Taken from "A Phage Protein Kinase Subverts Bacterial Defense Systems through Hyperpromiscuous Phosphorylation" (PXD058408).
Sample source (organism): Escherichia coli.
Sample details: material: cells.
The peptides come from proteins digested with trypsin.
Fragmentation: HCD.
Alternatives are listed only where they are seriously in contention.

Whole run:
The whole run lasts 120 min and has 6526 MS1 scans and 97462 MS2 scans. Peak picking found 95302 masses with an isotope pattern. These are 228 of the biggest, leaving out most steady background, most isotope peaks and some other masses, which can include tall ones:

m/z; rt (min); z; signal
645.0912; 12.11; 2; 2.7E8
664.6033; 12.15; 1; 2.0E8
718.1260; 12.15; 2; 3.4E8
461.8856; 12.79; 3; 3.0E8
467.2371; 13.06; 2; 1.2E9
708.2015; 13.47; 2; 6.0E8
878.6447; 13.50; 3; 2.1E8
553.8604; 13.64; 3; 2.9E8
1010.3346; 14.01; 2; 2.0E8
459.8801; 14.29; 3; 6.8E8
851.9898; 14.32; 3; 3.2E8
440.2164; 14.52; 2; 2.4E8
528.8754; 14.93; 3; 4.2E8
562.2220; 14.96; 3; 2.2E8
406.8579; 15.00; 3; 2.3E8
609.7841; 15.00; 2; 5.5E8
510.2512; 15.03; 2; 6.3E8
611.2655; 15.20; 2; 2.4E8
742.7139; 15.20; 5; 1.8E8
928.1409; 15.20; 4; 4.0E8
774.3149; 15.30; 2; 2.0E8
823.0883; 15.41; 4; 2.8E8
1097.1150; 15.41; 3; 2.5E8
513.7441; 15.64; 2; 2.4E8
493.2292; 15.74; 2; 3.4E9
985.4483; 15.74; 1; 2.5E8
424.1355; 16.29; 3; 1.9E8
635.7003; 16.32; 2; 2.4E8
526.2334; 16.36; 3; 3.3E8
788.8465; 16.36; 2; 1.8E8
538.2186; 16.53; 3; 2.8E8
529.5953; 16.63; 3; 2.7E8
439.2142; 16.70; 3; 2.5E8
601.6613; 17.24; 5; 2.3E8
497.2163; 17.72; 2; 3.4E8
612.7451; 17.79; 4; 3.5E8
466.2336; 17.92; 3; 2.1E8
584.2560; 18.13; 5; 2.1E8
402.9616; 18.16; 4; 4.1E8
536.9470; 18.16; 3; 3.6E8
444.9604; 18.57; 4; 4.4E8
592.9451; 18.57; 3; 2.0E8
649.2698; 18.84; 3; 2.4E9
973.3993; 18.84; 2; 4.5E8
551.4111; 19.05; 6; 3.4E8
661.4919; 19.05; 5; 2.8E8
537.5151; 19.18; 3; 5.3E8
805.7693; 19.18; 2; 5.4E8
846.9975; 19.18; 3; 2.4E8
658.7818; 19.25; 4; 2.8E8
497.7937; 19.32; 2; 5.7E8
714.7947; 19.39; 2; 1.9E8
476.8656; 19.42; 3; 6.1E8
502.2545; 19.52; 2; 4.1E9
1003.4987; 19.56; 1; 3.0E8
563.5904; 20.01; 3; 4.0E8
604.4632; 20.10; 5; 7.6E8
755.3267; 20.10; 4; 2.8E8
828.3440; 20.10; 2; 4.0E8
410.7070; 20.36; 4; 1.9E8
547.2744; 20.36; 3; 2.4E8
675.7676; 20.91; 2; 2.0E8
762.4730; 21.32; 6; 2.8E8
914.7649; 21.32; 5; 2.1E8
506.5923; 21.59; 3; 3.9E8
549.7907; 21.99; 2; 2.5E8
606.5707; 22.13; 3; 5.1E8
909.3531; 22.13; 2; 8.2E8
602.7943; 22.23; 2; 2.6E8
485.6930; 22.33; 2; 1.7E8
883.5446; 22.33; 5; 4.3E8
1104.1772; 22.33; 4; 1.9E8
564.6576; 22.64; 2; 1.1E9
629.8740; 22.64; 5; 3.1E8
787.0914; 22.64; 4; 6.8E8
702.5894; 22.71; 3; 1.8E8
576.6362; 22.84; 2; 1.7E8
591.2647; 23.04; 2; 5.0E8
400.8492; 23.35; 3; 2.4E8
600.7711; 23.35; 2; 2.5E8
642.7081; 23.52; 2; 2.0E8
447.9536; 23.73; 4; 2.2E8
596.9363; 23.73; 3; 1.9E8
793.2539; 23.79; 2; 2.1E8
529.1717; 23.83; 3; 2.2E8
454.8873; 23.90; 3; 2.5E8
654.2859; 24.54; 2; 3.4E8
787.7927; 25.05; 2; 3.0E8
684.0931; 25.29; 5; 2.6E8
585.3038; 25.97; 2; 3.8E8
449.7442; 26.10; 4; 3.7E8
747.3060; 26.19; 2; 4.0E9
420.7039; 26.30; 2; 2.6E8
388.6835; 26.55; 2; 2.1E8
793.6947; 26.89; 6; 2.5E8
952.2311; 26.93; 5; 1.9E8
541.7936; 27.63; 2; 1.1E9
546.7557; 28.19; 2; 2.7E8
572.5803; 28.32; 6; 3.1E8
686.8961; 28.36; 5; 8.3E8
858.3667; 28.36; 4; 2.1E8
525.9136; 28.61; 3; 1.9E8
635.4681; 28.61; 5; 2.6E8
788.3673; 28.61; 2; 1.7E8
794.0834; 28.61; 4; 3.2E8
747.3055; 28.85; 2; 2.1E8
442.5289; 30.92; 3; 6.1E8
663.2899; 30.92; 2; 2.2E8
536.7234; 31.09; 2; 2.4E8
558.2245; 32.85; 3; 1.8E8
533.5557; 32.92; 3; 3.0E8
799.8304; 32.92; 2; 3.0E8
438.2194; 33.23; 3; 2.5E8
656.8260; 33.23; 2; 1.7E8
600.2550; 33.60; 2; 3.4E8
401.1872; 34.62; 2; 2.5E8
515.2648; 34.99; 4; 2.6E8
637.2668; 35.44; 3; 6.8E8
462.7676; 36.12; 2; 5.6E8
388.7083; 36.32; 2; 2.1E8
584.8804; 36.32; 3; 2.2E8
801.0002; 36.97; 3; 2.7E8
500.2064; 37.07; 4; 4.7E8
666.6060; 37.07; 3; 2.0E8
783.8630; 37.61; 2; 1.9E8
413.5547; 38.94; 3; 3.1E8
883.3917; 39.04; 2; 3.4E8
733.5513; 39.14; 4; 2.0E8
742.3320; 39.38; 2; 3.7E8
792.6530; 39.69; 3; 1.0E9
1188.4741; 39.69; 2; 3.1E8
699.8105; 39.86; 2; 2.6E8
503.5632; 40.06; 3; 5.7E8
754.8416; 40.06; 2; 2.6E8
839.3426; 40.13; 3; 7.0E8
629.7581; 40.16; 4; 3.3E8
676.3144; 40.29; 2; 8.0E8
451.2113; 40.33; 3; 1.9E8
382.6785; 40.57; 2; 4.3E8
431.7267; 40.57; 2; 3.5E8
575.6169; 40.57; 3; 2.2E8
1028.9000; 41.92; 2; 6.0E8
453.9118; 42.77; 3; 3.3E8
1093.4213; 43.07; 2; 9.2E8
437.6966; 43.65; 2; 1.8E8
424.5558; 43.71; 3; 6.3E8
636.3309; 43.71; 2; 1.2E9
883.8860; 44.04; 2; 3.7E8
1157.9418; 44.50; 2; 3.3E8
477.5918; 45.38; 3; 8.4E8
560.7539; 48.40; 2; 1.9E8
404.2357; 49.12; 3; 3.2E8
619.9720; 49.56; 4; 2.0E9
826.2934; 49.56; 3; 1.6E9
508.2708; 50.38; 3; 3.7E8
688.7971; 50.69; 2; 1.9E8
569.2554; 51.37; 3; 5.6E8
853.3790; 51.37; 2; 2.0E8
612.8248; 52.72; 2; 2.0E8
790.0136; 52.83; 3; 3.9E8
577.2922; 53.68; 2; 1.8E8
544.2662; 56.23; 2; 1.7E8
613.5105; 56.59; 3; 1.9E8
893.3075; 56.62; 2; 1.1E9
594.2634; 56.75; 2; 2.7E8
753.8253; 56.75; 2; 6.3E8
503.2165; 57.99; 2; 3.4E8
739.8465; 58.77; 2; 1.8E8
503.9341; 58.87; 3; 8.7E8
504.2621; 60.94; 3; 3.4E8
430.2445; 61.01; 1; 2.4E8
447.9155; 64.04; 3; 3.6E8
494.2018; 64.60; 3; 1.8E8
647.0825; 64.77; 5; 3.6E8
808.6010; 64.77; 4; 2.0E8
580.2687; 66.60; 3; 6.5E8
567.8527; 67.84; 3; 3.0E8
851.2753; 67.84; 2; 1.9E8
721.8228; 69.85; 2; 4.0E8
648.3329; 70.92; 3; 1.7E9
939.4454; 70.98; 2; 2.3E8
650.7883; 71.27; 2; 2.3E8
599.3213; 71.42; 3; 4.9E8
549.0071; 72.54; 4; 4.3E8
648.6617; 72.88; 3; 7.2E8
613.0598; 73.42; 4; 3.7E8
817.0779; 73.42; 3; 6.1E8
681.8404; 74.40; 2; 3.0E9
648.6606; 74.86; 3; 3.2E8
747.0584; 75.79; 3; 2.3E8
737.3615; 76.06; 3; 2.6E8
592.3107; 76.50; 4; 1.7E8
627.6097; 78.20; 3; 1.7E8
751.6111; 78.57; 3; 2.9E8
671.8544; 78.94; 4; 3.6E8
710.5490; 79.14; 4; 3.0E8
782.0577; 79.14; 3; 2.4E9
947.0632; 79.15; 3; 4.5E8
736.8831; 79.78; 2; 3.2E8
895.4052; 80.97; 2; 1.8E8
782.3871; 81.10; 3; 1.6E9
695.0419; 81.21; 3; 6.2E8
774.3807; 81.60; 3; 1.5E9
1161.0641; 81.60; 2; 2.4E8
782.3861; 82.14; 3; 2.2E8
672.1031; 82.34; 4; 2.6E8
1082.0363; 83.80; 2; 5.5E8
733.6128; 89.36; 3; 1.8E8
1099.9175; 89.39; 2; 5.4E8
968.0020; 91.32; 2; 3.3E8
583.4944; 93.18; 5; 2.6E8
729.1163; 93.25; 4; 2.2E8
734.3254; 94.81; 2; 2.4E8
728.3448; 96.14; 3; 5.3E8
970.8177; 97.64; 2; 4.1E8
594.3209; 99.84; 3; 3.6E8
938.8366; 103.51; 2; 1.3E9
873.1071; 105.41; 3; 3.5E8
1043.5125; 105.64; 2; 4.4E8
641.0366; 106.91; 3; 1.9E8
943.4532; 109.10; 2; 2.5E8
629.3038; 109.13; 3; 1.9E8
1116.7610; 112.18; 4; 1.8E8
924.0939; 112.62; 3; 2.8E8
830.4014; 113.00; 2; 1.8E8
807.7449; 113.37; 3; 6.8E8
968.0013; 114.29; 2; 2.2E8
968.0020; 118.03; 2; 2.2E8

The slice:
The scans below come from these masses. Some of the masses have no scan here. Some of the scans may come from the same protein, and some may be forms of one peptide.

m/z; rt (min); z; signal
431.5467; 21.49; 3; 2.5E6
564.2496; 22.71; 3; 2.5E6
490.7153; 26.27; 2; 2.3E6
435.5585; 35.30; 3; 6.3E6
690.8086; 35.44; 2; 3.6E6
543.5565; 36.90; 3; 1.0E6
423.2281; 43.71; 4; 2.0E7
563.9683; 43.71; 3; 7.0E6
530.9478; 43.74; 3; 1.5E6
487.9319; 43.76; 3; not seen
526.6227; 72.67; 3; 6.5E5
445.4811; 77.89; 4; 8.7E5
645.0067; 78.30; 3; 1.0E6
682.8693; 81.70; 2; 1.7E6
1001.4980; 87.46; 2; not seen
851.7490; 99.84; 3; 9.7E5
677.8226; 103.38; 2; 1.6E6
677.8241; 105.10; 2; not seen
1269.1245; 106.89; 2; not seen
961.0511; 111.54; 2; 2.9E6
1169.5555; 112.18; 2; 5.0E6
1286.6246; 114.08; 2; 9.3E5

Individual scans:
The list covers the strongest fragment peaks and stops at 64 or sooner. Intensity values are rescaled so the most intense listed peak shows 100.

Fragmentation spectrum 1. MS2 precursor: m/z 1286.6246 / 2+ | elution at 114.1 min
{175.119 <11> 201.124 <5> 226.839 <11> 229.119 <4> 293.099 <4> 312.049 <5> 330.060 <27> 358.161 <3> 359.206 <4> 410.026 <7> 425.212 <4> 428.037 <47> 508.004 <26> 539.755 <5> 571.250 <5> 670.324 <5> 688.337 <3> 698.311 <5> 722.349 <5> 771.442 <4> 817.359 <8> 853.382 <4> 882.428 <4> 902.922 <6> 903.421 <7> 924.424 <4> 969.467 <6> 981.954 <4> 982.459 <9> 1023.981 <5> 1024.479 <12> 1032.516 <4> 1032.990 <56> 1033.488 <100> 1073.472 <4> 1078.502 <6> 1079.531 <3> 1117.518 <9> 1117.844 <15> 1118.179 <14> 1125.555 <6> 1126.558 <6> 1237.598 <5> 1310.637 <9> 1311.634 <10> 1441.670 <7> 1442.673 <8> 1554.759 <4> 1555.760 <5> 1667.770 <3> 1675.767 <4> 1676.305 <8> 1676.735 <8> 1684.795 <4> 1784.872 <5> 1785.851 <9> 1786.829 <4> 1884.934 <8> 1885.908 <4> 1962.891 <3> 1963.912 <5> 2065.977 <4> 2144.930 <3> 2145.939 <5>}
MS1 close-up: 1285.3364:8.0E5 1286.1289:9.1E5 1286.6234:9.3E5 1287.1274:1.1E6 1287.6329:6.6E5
Peptide: EMGTGLVVTELMGQ(+0.98)GVSAITGDYSR 70%; or something else 30%
Assignments: 175.119 y1 +R, 425.212 y3 +YS, 698.311 y6 +TGD, 882.428 y8 +AI, 969.467 y9 +S, 1125.555 y11 +GV, 1311.634 y13 +GQ(+0.98), 1442.673 y14 +M, 1555.760 y15 +L, 1684.795 y16 +E, 1785.851 y17 +T, 1884.934 y18 +V, 688.337 b7, 1667.770 y16-NH3, 571.250 b6-H2O, 670.324 b7-H2O, 1126.558 y11 13C

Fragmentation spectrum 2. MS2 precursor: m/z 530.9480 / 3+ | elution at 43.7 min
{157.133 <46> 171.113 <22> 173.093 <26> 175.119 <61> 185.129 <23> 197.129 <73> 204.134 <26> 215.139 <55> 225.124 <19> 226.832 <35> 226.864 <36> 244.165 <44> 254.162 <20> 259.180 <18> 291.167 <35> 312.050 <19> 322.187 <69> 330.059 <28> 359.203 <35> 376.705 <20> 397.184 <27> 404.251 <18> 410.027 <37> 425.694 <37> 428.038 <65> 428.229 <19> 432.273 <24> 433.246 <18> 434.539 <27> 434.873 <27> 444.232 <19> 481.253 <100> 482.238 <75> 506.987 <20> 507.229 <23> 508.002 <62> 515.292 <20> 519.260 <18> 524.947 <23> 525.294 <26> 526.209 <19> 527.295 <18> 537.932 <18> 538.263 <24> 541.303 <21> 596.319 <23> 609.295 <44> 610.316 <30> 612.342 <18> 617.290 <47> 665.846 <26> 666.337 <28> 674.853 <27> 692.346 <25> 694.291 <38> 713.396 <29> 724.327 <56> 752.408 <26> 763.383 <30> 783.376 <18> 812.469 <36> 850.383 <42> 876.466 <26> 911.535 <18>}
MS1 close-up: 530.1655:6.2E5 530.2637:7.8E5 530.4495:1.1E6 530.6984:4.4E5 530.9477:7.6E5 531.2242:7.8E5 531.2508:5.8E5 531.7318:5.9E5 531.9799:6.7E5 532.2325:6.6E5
Peptide: ELENGHVVTAHISGK 99%
Assignments: 204.134 y2 +GK, 291.167 y3 +S, 404.251 y4 +I, 541.303 y5 +H, 612.342 y6 +A, 713.396 y7 +T, 812.469 y8 +V, 911.535 y9 +V, 674.853 y13^2+, 665.846 y13-H2O^2+, 666.337 y13-NH3^2+, 225.124 b2-H2O, 526.209 b5-NH3, 215.139 a2, 524.947 precursor-H2O^3+

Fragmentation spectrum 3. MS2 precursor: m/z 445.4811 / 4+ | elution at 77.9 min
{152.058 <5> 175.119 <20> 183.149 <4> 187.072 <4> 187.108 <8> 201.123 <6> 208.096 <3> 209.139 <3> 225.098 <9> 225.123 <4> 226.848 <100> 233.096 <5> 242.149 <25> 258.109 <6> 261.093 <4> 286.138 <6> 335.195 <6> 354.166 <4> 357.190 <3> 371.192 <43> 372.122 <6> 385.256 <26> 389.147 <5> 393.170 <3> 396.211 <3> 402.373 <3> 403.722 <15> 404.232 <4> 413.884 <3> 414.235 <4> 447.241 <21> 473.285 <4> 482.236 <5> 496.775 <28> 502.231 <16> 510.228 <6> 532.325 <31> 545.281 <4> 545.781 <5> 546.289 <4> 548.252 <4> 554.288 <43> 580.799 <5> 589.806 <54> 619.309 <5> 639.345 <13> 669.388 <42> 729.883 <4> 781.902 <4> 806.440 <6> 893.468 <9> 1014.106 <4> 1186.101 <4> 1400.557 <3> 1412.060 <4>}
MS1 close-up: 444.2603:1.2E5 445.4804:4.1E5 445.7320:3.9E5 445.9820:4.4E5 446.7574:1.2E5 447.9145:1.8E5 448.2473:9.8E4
Peptide: LQEMVADVSHHFPLR 99%
Assignments: 175.119 y1 +R, 385.256 y3 +PL, 532.325 y4 +F, 669.388 y5 +H, 335.195 y5^2+, 806.440 y6 +H, 403.722 y6^2+, 893.468 y7 +S, 447.241 y7^2+, 496.775 y8^2+ +V, 554.288 y9^2+ +D, 589.806 y10^2+ +A, 639.345 y11^2+ +V, 242.149 b2 +LQ, 371.192 b3 +E, 502.231 b4 +M, 545.281 y9-H2O^2+, 545.781 y9-NH3^2+, 580.799 y10-H2O^2+, 225.123 b2-NH3, 354.166 b3-NH3, 187.072 int AD, 187.108 int VS, 225.098 int SH, 258.109 int QE, 286.138 int VAD, 389.147 int QEM

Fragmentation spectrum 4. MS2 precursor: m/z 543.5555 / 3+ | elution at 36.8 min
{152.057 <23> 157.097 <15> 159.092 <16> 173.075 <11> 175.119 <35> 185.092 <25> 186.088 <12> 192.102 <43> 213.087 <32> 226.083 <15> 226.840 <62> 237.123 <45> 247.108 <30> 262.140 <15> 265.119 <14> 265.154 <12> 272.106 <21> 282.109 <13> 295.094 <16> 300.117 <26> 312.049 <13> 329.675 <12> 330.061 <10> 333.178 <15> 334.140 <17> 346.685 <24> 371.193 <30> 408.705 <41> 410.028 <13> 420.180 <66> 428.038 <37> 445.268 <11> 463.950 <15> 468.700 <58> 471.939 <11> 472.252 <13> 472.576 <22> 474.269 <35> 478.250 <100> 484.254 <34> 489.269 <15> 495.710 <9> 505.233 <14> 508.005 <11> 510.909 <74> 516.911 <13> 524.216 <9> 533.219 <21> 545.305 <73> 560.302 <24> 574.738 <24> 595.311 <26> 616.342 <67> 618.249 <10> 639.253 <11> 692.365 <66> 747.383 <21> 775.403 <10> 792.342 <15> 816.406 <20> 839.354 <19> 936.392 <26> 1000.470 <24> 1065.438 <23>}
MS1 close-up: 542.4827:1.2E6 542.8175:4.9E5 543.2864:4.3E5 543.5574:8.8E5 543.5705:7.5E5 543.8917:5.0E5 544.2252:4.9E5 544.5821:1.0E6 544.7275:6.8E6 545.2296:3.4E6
Peptide: YTSPDPC(+305.07)AGVADK 40%; or something else 60%
Assignments: 262.140 y2 +DK, 333.178 y3 +A, 489.269 y5 +GV, 560.302 y6 +A, 1065.438 y8 +PC(+305.07), 533.219 y8^2+, 639.253 y10^2+ +PD, 265.119 b2 +YT, 524.216 y8-H2O^2+, 247.108 b2-H2O, 334.140 b3-H2O, 237.123 a2

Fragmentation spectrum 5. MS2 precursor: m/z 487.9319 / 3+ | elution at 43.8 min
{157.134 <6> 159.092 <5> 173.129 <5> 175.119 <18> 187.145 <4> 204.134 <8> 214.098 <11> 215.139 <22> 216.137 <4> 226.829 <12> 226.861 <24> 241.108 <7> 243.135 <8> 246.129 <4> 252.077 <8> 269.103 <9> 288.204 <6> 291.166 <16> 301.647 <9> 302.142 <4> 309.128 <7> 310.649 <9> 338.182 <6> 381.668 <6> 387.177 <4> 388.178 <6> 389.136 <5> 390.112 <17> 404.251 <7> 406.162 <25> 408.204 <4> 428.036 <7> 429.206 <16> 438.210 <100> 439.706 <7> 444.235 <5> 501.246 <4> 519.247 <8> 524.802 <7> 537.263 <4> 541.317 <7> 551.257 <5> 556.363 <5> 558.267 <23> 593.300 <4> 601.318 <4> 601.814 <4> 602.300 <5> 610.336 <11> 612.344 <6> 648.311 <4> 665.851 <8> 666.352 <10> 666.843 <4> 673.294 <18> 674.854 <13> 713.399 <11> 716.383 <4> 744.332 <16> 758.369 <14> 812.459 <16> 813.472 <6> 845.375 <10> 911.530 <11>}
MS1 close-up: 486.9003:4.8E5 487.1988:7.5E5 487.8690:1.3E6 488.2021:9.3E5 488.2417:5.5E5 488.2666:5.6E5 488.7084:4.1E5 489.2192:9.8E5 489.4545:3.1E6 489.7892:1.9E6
Compared with scan 2, the neutral mass is about 129.05 Da lighter. The peaks in common include that scan's y3, y4, y5, y6, y7, y8, y9 and y13^2+.
Peptide: LENGHVVTAHISGK 99%
Assignments: 204.134 y2 +GK, 291.166 y3 +S, 404.251 y4 +I, 541.317 y5 +H, 612.344 y6 +A, 713.399 y7 +T, 812.459 y8 +V, 911.530 y9 +V, 524.802 y10^2+ +H, 610.336 y12^2+ +NG, 674.854 y13^2+ +E, 243.135 b2 +LE, 551.257 b5 +NGH, 601.318 y12-H2O^2+, 601.814 y12-NH3^2+, 665.851 y13-H2O^2+, 215.139 a2, 338.182 int HIS, 666.352 y13-H2O^2+ 13C

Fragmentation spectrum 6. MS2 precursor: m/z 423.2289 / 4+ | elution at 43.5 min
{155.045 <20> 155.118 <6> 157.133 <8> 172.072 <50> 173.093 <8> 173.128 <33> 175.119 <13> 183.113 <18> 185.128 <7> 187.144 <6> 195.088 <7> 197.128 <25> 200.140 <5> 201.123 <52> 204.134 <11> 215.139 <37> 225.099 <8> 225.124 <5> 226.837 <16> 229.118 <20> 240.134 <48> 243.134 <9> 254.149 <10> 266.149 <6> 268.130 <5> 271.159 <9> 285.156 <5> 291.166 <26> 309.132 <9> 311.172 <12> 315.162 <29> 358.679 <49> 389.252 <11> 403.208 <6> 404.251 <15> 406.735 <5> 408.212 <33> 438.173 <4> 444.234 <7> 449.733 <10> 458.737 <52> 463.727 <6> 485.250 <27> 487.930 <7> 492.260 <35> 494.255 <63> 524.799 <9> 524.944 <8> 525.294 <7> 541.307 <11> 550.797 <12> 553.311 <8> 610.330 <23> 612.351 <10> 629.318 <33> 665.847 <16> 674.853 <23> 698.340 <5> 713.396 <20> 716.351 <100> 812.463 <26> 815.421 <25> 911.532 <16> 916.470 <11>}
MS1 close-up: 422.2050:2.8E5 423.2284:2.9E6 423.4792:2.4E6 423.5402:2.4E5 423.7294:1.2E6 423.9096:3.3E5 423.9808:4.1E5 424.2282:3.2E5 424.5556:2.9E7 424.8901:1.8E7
Relative to scan 2, this peptide measures about 99.06 Da heavier. Shared peaks include scan 2's y3, y4, y5, y6, y7, y8, y9 and y13^2+.
Peptide: VELENGHVVTAHISGK 99%
Assignments: 204.134 y2 +GK, 291.166 y3 +S, 404.251 y4 +I, 541.307 y5 +H, 271.159 y5^2+, 612.351 y6 +A, 713.396 y7 +T, 812.463 y8 +V, 406.735 y8^2+, 911.532 y9 +V, 524.799 y10^2+ +H, 553.311 y11^2+ +G, 610.330 y12^2+ +N, 674.853 y13^2+ +E, 487.930 y14^3+ +L, 229.118 b2 +VE, 665.847 y13-H2O^2+, 201.123 a2, 309.132 int NGH, 438.173 int ENGH

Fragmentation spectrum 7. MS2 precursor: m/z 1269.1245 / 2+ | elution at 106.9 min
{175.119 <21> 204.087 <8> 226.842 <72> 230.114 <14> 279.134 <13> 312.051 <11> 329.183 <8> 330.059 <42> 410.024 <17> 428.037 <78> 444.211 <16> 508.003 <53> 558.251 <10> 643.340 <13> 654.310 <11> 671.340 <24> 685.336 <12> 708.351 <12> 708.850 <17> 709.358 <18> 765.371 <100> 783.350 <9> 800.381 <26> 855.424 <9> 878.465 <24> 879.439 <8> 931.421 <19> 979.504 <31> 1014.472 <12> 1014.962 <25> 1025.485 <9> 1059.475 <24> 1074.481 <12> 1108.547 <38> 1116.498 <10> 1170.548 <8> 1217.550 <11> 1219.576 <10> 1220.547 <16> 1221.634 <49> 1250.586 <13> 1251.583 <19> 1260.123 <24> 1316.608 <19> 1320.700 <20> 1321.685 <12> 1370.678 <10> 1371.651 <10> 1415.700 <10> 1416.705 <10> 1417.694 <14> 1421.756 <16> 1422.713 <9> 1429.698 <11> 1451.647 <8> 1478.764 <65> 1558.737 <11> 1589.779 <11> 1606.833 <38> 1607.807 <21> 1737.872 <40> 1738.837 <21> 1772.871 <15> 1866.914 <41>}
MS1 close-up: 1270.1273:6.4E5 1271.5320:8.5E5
Peptide: AKEDNIEMQGTVLETLPNTMFR 99%
Assignments: 175.119 y1 +R, 765.371 y6, 878.465 y7 +L, 979.504 y8 +T, 1108.547 y9 +E, 1221.634 y10 +L, 1320.700 y11 +V, 1421.756 y12 +T, 1478.764 y13 +G, 1606.833 y14 +Q, 1737.872 y15 +M, 1866.914 y16 +E, 329.183 b3 +AKE, 444.211 b4 +D, 558.251 b5 +N, 671.340 b6 +I, 800.381 b7 +E, 931.421 b8 +M, 1059.475 b9 +Q, 1116.498 b10 +G, 1217.550 b11 +T, 1316.608 b12 +V, 1429.698 b13 +L, 1558.737 b14 +E, 1772.871 b16 +TL, 1589.779 y14-NH3, 654.310 b6-NH3, 783.350 b7-NH3, 643.340 a6, 1260.123 precursor-H2O^2+

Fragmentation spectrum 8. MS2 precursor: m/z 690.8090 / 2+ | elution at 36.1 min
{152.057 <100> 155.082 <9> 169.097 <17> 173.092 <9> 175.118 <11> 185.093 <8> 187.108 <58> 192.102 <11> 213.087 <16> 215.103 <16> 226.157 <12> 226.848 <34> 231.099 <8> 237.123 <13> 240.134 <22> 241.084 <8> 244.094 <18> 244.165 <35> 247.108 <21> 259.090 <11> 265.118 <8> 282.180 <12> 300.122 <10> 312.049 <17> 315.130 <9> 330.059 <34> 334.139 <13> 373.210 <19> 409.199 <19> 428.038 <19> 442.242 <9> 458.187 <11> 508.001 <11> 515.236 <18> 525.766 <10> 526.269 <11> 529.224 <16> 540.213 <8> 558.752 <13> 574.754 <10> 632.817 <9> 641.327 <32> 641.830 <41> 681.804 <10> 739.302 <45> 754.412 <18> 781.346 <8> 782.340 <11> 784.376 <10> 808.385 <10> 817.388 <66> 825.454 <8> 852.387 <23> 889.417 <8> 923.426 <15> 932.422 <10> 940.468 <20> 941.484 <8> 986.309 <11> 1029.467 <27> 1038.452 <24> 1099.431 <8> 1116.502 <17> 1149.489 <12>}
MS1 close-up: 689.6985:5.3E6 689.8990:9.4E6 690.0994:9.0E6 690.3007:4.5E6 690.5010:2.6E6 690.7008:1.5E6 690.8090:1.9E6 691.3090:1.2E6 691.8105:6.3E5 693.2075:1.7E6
Peptide: YTSPDPC(+57.02)AGVADK 90%
Assignments: 817.388 y8, 409.199 y8^2+, 932.422 y9 +D, 1029.467 y10 +P, 515.236 y10^2+, 1116.502 y11 +S, 558.752 y11^2+, 265.118 b2 +YT, 247.108 b2-H2O, 334.139 b3-H2O, 237.123 a2, 681.804 precursor-H2O^2+, 300.122 int SPD

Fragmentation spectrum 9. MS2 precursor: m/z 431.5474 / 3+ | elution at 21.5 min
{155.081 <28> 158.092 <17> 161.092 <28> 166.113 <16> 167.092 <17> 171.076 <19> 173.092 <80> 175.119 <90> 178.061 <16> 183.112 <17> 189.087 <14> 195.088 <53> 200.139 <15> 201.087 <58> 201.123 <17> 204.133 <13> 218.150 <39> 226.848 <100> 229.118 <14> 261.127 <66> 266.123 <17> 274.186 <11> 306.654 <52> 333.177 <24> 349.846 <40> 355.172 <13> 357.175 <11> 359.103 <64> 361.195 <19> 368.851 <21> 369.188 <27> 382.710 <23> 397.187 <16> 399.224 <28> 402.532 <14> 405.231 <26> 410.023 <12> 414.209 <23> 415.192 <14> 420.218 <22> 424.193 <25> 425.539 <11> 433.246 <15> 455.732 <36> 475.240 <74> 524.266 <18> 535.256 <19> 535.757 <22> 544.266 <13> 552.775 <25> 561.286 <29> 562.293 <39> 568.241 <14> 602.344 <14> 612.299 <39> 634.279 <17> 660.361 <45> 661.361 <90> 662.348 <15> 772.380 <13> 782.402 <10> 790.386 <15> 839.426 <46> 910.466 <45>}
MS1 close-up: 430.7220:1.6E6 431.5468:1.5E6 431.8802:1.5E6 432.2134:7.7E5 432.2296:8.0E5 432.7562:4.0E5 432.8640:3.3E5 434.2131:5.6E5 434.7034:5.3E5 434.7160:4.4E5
Peptide: STGHAGGIHNWR 99%
Assignments: 175.119 y1 +R, 361.195 y2 +W, 475.240 y3 +N, 612.299 y4 +H, 306.654 y4^2+, 782.402 y6 +GI, 839.426 y7 +G, 420.218 y7^2+, 910.466 y8 +A, 455.732 y8^2+, 524.266 y9^2+ +H, 349.846 y9^3+, 552.775 y10^2+ +G, 368.851 y10^3+, 402.532 y11^3+ +T, 189.087 b2 +ST, 568.241 b7, 158.092 y1-NH3, 544.266 y10-NH3^2+, 171.076 b2-H2O, 161.092 a2, 425.539 precursor-H2O^3+, 266.123 int GHA, 369.188 y10^3+ 13C

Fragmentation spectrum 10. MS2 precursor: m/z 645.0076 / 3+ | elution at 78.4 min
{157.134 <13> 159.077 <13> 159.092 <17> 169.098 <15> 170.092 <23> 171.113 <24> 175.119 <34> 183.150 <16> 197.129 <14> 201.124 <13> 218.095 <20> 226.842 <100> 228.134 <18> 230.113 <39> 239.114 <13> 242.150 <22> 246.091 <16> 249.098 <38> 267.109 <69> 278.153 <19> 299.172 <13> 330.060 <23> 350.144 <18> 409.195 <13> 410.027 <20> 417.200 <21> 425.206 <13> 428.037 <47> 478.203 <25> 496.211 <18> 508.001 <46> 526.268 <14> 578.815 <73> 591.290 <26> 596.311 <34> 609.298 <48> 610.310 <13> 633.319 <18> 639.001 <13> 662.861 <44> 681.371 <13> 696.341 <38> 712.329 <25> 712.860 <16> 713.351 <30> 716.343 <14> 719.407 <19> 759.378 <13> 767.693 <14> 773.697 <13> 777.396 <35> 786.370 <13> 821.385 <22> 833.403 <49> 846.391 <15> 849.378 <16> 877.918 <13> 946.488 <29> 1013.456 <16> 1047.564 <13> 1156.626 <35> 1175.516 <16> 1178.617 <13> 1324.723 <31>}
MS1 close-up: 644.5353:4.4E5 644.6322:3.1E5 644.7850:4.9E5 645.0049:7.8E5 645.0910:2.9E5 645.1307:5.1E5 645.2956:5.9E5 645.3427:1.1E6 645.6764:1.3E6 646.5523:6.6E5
Peptide: EHTQLPAPLLHSTVMMK 99%
Assignments: 278.153 y2 +MK, 409.195 y3 +M, 696.341 y6 +STV, 833.403 y7 +H, 417.200 y7^2+, 946.488 y8 +L, 1156.626 y10 +PL, 578.815 y10^2+, 719.407 y13^2+ +LPA, 267.109 b2 +EH, 496.211 b4 +TQ, 609.298 b5 +L, 777.396 b7 +PA, 1324.723 b12, 662.861 b12^2+, 249.098 b2-H2O, 350.144 b3-H2O, 478.203 b4-H2O, 591.290 b5-H2O, 759.378 b7-H2O, 239.114 a2, 639.001 precursor-H2O^3+, 169.098 int PA, 201.124 int TV, 230.113 int TQ, 242.150 int QL

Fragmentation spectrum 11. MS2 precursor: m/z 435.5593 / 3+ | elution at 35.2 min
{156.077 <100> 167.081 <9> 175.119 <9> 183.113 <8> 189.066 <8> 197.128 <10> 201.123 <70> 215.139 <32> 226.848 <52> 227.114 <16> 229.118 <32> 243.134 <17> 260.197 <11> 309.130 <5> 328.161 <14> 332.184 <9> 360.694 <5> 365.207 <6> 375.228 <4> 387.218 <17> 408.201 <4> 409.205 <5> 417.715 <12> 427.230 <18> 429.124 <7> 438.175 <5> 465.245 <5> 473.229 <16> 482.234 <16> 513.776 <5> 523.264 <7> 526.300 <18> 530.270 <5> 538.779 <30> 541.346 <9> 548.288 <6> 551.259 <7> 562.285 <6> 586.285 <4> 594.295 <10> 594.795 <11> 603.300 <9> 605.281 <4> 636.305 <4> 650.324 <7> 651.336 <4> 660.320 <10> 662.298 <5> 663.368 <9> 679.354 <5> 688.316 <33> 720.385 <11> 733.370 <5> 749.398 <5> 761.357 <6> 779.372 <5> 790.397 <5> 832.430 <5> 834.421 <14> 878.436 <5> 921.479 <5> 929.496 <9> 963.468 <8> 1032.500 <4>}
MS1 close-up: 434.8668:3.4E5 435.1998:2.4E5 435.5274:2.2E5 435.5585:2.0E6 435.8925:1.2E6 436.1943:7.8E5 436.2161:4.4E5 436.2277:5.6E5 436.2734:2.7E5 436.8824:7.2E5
Relative to scan 6, the neutral mass is about 385.23 Da lighter. The peaks in common include that scan's b2. Shifted by that mass: that scan's y5 to 156.077 (y1 here), y6 to 227.114 (y2 here), y7 to 328.161 (y3 here), y8 to 427.230 (y4 here), y9 to 526.300 (y5 here).
Peptide: VELENGHVVTAH 99%
Assignments: 156.077 y1 +H, 227.114 y2 +A, 328.161 y3 +T, 427.230 y4 +V, 526.300 y5 +V, 663.368 y6 +H, 332.184 y6^2+, 720.385 y7 +G, 360.694 y7^2+, 834.421 y8 +N, 417.715 y8^2+, 963.468 y9 +E, 482.234 y9^2+, 538.779 y10^2+ +L, 603.300 y11^2+ +E, 229.118 b2 +VE, 779.372 b7, 878.436 b8 +V, 409.205 y8-NH3^2+, 473.229 y9-H2O^2+, 530.270 y10-NH3^2+, 594.295 y11-H2O^2+, 594.795 y11-NH3^2+, 761.357 b7-H2O, 201.123 a2, 215.139 int EL-CO, 243.134 int EL, 309.130 int NGH, 408.201 int NGHV, 438.175 int ENGH

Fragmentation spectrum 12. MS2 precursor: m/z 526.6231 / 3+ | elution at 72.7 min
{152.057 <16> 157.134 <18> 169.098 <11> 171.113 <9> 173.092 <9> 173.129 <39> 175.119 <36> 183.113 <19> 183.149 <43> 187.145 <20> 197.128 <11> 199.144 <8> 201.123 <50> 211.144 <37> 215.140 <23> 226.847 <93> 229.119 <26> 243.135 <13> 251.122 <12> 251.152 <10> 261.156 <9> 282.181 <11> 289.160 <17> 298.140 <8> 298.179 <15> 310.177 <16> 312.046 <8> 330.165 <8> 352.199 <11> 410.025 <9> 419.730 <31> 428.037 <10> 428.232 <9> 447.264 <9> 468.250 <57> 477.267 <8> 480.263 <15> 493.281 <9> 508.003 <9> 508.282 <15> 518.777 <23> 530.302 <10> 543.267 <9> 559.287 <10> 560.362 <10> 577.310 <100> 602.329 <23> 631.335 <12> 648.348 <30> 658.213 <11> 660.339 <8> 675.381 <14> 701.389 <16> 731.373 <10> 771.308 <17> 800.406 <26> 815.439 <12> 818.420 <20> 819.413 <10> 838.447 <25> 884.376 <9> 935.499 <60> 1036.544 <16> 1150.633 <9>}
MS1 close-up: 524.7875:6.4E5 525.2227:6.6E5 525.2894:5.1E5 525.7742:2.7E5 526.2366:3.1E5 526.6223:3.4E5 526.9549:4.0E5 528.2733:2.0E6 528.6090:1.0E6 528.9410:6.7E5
Peptide: VTVELTPYDLSKGR 99%
Assignments: 175.119 y1 +R, 447.264 y4 +SKG, 560.362 y5 +L, 675.381 y6 +D, 838.447 y7 +Y, 419.730 y7^2+, 935.499 y8 +P, 468.250 y8^2+, 1036.544 y9 +T, 518.777 y9^2+, 201.123 b2 +VT, 631.335 y11-NH3^2+, 731.373 y13-NH3^2+, 183.113 b2-H2O, 282.181 b3-H2O, 173.129 a2, 330.165 int TVE

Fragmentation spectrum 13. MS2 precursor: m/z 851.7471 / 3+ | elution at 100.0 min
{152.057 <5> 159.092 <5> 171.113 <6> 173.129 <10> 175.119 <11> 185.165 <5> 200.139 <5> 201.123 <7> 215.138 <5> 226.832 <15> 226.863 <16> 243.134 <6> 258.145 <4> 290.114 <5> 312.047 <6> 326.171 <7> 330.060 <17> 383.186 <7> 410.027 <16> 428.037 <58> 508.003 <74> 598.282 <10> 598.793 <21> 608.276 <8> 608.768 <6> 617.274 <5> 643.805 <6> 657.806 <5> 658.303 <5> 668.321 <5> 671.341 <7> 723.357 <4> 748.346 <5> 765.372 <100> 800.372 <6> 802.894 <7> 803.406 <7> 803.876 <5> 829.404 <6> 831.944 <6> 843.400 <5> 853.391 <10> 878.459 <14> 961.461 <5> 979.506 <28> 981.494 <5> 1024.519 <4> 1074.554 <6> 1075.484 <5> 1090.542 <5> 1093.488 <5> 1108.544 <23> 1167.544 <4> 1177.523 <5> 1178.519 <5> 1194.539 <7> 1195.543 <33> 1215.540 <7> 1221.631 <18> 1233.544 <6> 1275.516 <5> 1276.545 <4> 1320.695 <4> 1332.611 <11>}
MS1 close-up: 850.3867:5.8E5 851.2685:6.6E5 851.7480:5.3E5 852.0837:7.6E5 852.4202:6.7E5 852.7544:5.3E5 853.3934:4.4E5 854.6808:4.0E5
Compared with scan 7, this peptide measures about 15.99 Da heavier. Recurring here: scan 7's b7, y1, y6, y7, y8, y9, y10 and y11. Moved by the same mass: scan 7's b11 to 1233.544, b12 to 1332.611.
Peptide: AKEDNIEM(+15.99)QGTVLETLPNTMFR 99%
Assignments: 175.119 y1 +R, 668.321 y5, 765.372 y6 +P, 383.186 y6^2+, 878.459 y7 +L, 979.506 y8 +T, 1108.544 y9 +E, 1221.631 y10 +L, 1320.695 y11 +V, 200.139 b2 +AK, 671.341 b6, 800.372 b7 +E, 1075.484 b9 +M(+15.99)Q, 1233.544 b11 +GT, 617.274 b11^2+, 1332.611 b12 +V, 723.357 b13^2+ +L, 748.346 y6-NH3, 1090.542 y9-H2O, 1215.540 b11-H2O, 608.276 b11-H2O^2+, 608.768 b11-NH3^2+, 657.806 b12-H2O^2+, 658.303 b12-NH3^2+, 829.404 b15-H2O^2+, 173.129 int TV-CO, 201.123 int TV, 215.138 int TL, 243.134 int IE, 258.145 int KE

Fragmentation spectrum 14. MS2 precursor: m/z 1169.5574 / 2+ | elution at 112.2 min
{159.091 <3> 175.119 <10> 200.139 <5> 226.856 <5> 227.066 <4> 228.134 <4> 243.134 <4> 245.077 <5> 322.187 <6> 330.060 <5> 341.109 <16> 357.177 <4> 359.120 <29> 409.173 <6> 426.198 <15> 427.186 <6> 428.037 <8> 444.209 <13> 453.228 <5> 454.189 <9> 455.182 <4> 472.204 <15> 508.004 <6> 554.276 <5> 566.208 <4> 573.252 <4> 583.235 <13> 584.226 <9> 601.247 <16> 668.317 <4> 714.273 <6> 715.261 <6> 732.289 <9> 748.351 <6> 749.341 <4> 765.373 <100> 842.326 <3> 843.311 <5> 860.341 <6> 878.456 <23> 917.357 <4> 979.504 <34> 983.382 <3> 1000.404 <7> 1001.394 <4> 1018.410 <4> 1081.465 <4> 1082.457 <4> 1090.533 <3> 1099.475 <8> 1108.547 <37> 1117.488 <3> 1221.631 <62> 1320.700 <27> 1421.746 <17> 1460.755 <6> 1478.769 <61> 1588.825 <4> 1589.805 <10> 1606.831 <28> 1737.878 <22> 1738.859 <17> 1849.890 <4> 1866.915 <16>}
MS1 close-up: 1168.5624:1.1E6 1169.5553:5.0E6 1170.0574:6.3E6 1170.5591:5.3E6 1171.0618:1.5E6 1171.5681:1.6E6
Compared with scan 7, the neutral mass is about 199.13 Da lighter. Recurring here: scan 7's y9, y10, y11, y12, y13, y14, y15 and y16. Moved by the same mass: that scan's b4 to 245.077 (b2 here), b5 to 359.120 (b3 here), b6 to 472.204 (b4 here), b7 to 601.247 (b5 here), b8 to 732.289 (b6 here).
Peptide: EDNIEMQGTVLETLPNTMFR 99%
Assignments: 175.119 y1 +R, 322.187 y2 +F, 453.228 y3 +M, 554.276 y4 +T, 668.317 y5 +N, 765.373 y6 +P, 878.456 y7 +L, 979.504 y8 +T, 1108.547 y9 +E, 1221.631 y10 +L, 1320.700 y11 +V, 1421.746 y12 +T, 1478.769 y13 +G, 1606.831 y14 +Q, 1737.878 y15 +M, 1866.915 y16 +E, 245.077 b2 +ED, 359.120 b3 +N, 472.204 b4 +I, 601.247 b5 +E, 732.289 b6 +M, 860.341 b7 +Q, 1018.410 b9 +GT, 1117.488 b10 +V, 748.351 y6-NH3, 1090.533 y9-H2O, 1460.755 y13-H2O, 1588.825 y14-H2O, 1589.805 y14-NH3, 1849.890 y16-NH3, 227.066 b2-H2O, 341.109 b3-H2O, 454.189 b4-H2O, 455.182 b4-NH3, 583.235 b5-H2O, 584.226 b5-NH3, 714.273 b6-H2O, 715.261 b6-NH3, 1000.404 b9-H2O, 1001.394 b9-NH3, 1099.475 b10-H2O, 444.209 a4, 573.252 a5, 200.139 int NI-CO, 228.134 int NI, 243.134 int IE, 357.177 int NIE

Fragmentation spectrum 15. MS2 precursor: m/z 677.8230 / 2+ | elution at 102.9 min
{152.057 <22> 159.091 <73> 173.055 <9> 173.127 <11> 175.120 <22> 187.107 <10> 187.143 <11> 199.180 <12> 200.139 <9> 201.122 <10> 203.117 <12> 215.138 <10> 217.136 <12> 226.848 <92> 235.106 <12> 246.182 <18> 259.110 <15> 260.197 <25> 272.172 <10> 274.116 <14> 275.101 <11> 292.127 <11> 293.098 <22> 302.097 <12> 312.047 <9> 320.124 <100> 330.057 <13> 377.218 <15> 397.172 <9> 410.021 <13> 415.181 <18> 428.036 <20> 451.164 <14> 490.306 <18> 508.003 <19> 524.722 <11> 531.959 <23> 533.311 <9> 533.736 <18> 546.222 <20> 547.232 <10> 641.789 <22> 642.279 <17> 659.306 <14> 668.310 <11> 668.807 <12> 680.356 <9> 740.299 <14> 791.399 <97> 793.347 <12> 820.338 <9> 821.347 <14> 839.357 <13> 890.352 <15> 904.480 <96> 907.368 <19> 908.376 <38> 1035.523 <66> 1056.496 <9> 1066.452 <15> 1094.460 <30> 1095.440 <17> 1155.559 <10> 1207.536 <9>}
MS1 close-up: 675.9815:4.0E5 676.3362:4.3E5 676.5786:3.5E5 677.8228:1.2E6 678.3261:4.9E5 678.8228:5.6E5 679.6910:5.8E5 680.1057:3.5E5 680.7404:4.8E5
Peptide: DGFMLDGELMVK 99%
Assignments: 246.182 y2 +VK, 377.218 y3 +M, 490.306 y4 +L, 791.399 y7 +DGE, 904.480 y8 +L, 1035.523 y9 +M, 173.055 b2 +DG, 320.124 b3 +F, 451.164 b4 +M, 292.127 a3, 302.097 int DGE, 415.181 int LDGE

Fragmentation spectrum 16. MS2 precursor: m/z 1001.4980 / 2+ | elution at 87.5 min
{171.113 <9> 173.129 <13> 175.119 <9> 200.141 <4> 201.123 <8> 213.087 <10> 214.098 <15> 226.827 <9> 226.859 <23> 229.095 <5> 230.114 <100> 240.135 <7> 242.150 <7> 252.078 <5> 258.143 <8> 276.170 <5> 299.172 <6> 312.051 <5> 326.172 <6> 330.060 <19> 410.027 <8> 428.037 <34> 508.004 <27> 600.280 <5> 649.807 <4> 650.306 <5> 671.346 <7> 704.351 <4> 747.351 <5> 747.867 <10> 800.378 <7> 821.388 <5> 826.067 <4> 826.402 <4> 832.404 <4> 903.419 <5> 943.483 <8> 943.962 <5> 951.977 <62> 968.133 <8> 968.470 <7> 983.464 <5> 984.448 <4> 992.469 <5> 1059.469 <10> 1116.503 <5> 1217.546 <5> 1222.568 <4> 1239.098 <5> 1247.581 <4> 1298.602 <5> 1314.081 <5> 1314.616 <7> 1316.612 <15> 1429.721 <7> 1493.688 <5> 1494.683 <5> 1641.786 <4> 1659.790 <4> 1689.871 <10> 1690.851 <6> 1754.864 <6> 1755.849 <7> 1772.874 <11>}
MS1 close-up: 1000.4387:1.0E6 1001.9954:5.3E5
Compared with scan 7, the neutral mass is about 535.25 Da lighter. The peaks in common include that scan's b6, b7, b9, b10, b11, b12, b13 and b16. Shifted by that mass: scan 7's y6 to 230.114 (y2 here).
Peptide: AKEDNIEMQGTVLETLPN 99%
Assignments: 230.114 y2 +PN, 200.141 b2 +AK, 671.346 b6, 800.378 b7 +E, 1059.469 b9 +MQ, 1116.503 b10 +G, 1217.546 b11 +T, 1316.612 b12 +V, 1429.721 b13 +L, 1659.790 b15 +ET, 1772.874 b16 +L, 213.087 y2-NH3, 326.172 y3-NH3, 1314.616 y12-NH3, 600.280 b11-H2O^2+, 1298.602 b12-H2O, 649.807 b12-H2O^2+, 650.306 b12-NH3^2+, 1641.786 b15-H2O, 821.388 b15-H2O^2+, 1754.864 b16-H2O, 1755.849 b16-NH3, 240.135 int GTV-H2O, 258.143 int GTV

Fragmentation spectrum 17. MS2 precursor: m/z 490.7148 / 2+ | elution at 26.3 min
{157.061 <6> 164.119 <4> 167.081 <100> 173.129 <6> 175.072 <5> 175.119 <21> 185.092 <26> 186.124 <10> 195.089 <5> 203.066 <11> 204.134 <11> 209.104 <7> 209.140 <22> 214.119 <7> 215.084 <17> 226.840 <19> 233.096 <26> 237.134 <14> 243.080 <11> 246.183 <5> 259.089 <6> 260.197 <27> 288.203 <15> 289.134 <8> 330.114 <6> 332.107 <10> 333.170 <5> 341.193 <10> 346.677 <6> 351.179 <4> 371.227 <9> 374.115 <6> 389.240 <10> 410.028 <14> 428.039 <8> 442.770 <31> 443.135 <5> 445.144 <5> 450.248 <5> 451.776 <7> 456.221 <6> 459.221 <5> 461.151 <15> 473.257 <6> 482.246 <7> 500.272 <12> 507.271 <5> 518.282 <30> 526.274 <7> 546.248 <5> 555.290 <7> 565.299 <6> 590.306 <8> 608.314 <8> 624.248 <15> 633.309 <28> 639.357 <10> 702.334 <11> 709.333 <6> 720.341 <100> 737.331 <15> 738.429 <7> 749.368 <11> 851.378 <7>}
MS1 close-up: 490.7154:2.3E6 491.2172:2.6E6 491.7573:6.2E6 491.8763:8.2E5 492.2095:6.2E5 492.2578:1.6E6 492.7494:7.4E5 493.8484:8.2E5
Peptide: EMSDEELK 99%
Assignments: 260.197 y2 +LK, 389.240 y3 +E, 518.282 y4 +E, 633.309 y5 +D, 720.341 y6 +S, 851.378 y7 +M, 371.227 y3-H2O, 500.272 y4-H2O, 702.334 y6-H2O, 243.080 b2-H2O, 330.114 b3-H2O, 233.096 a2, 332.107 int SDE, 461.151 int SDEE

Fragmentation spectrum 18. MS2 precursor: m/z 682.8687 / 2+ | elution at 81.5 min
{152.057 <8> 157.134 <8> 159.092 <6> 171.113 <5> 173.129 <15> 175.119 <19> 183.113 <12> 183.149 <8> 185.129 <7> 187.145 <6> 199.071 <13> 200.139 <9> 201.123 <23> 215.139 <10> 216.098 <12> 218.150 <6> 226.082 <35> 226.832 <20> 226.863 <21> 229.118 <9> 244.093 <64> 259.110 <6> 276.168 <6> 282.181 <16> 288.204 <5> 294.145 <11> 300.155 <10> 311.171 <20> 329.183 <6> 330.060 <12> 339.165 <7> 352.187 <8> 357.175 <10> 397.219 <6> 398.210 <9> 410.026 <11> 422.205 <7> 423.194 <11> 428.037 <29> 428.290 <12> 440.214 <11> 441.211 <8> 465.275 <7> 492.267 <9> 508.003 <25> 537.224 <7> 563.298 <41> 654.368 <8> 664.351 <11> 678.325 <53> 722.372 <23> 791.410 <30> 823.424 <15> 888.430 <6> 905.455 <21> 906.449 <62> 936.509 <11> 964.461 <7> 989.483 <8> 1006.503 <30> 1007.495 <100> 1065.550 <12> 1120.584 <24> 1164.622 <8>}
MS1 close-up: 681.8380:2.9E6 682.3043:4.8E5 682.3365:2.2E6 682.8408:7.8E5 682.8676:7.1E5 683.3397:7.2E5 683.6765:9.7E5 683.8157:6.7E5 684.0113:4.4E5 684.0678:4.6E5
Against scan 12, the neutral mass is about 213.12 Da lighter. Recurring here: scan 12's b2. Moved by the same mass: that scan's y8 to 722.372 (y6 here), y9 to 823.424 (y7 here).
Peptide: VTVELTPYDLSK 90%
Assignments: 722.372 y6, 823.424 y7 +T, 936.509 y8 +L, 1065.550 y9 +E, 1164.622 y10 +V, 201.123 b2 +VT, 183.113 b2-H2O, 282.181 b3-H2O, 173.129 a2

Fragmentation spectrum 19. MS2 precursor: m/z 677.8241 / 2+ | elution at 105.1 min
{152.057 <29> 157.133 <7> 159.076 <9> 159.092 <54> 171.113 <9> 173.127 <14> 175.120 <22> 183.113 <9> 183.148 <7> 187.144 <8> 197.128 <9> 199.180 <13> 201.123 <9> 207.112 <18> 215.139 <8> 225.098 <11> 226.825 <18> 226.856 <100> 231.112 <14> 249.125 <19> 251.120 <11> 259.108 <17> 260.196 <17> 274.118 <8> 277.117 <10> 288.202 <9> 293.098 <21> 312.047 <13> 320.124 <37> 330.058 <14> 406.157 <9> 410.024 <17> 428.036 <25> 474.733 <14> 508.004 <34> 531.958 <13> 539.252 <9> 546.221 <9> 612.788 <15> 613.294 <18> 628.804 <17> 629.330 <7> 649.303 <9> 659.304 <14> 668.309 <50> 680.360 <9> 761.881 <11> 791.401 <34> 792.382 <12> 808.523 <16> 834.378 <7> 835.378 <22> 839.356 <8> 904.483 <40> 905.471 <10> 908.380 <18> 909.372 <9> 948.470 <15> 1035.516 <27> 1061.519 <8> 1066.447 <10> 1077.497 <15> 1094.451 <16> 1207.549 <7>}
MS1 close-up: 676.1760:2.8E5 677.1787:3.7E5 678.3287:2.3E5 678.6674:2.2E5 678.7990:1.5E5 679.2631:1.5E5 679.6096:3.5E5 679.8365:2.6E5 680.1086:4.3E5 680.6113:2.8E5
The same precursor as scan 15, but 2 min later. The peaks in common include that scan's b3, y7, y8 and y9.
Peptide: DGFMLDGELMVK 90%
Assignments: 791.401 y7, 904.483 y8 +L, 1035.516 y9 +M, 320.124 b3 +DGF

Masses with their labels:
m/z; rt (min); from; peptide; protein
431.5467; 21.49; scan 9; STGHAGGIHNWR; pmbA
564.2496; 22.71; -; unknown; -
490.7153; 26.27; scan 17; EMSDEELK; yjaG
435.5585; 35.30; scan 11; VELENGHVVTAH; infA
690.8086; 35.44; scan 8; YTSPDPC(+57.02)AGVADK; pmbA
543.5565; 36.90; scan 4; YTSPDPC(+305.07)AGVADK (only a guess); pmbA, if the peptide is right
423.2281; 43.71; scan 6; VELENGHVVTAHISGK; infA
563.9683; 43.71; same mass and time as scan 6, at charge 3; VELENGHVVTAHISGK; infA
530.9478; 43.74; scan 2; ELENGHVVTAHISGK; infA
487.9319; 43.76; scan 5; LENGHVVTAHISGK; infA
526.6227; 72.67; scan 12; VTVELTPYDLSKGR; infA
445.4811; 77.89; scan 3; LQEMVADVSHHFPLR; cyaA
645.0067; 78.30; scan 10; EHTQLPAPLLHSTVMMK; mlaF
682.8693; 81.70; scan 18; VTVELTPYDLSK; infA
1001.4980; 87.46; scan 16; AKEDNIEMQGTVLETLPN; infA
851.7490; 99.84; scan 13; AKEDNIEM(+15.99)QGTVLETLPNTMFR; infA
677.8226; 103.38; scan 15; DGFMLDGELMVK; -
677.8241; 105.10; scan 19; DGFMLDGELMVK; -
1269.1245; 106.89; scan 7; AKEDNIEMQGTVLETLPNTMFR; infA
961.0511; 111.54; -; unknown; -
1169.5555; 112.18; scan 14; EDNIEMQGTVLETLPNTMFR; infA
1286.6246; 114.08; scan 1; EMGTGLVVTELMGQ(+0.98)GVSAITGDYSR (uncertain); pmbA, if the peptide is right

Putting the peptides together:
- Scans 2, 5, 6, 7, 11, 12, 13, 14, 16 and 18: 9 peptides of Translation initiation factor IF-1 (infA, P69224). These scans cover residues 2-39 and 53-66 of its 72 residues.
- Scans 8 and 9: 2 peptides of Metalloprotease PmbA (pmbA, P0AFK1). These scans cover residues 102-114 and 341-352 of its 450 residues. Scans 1 and 4 may belong here too.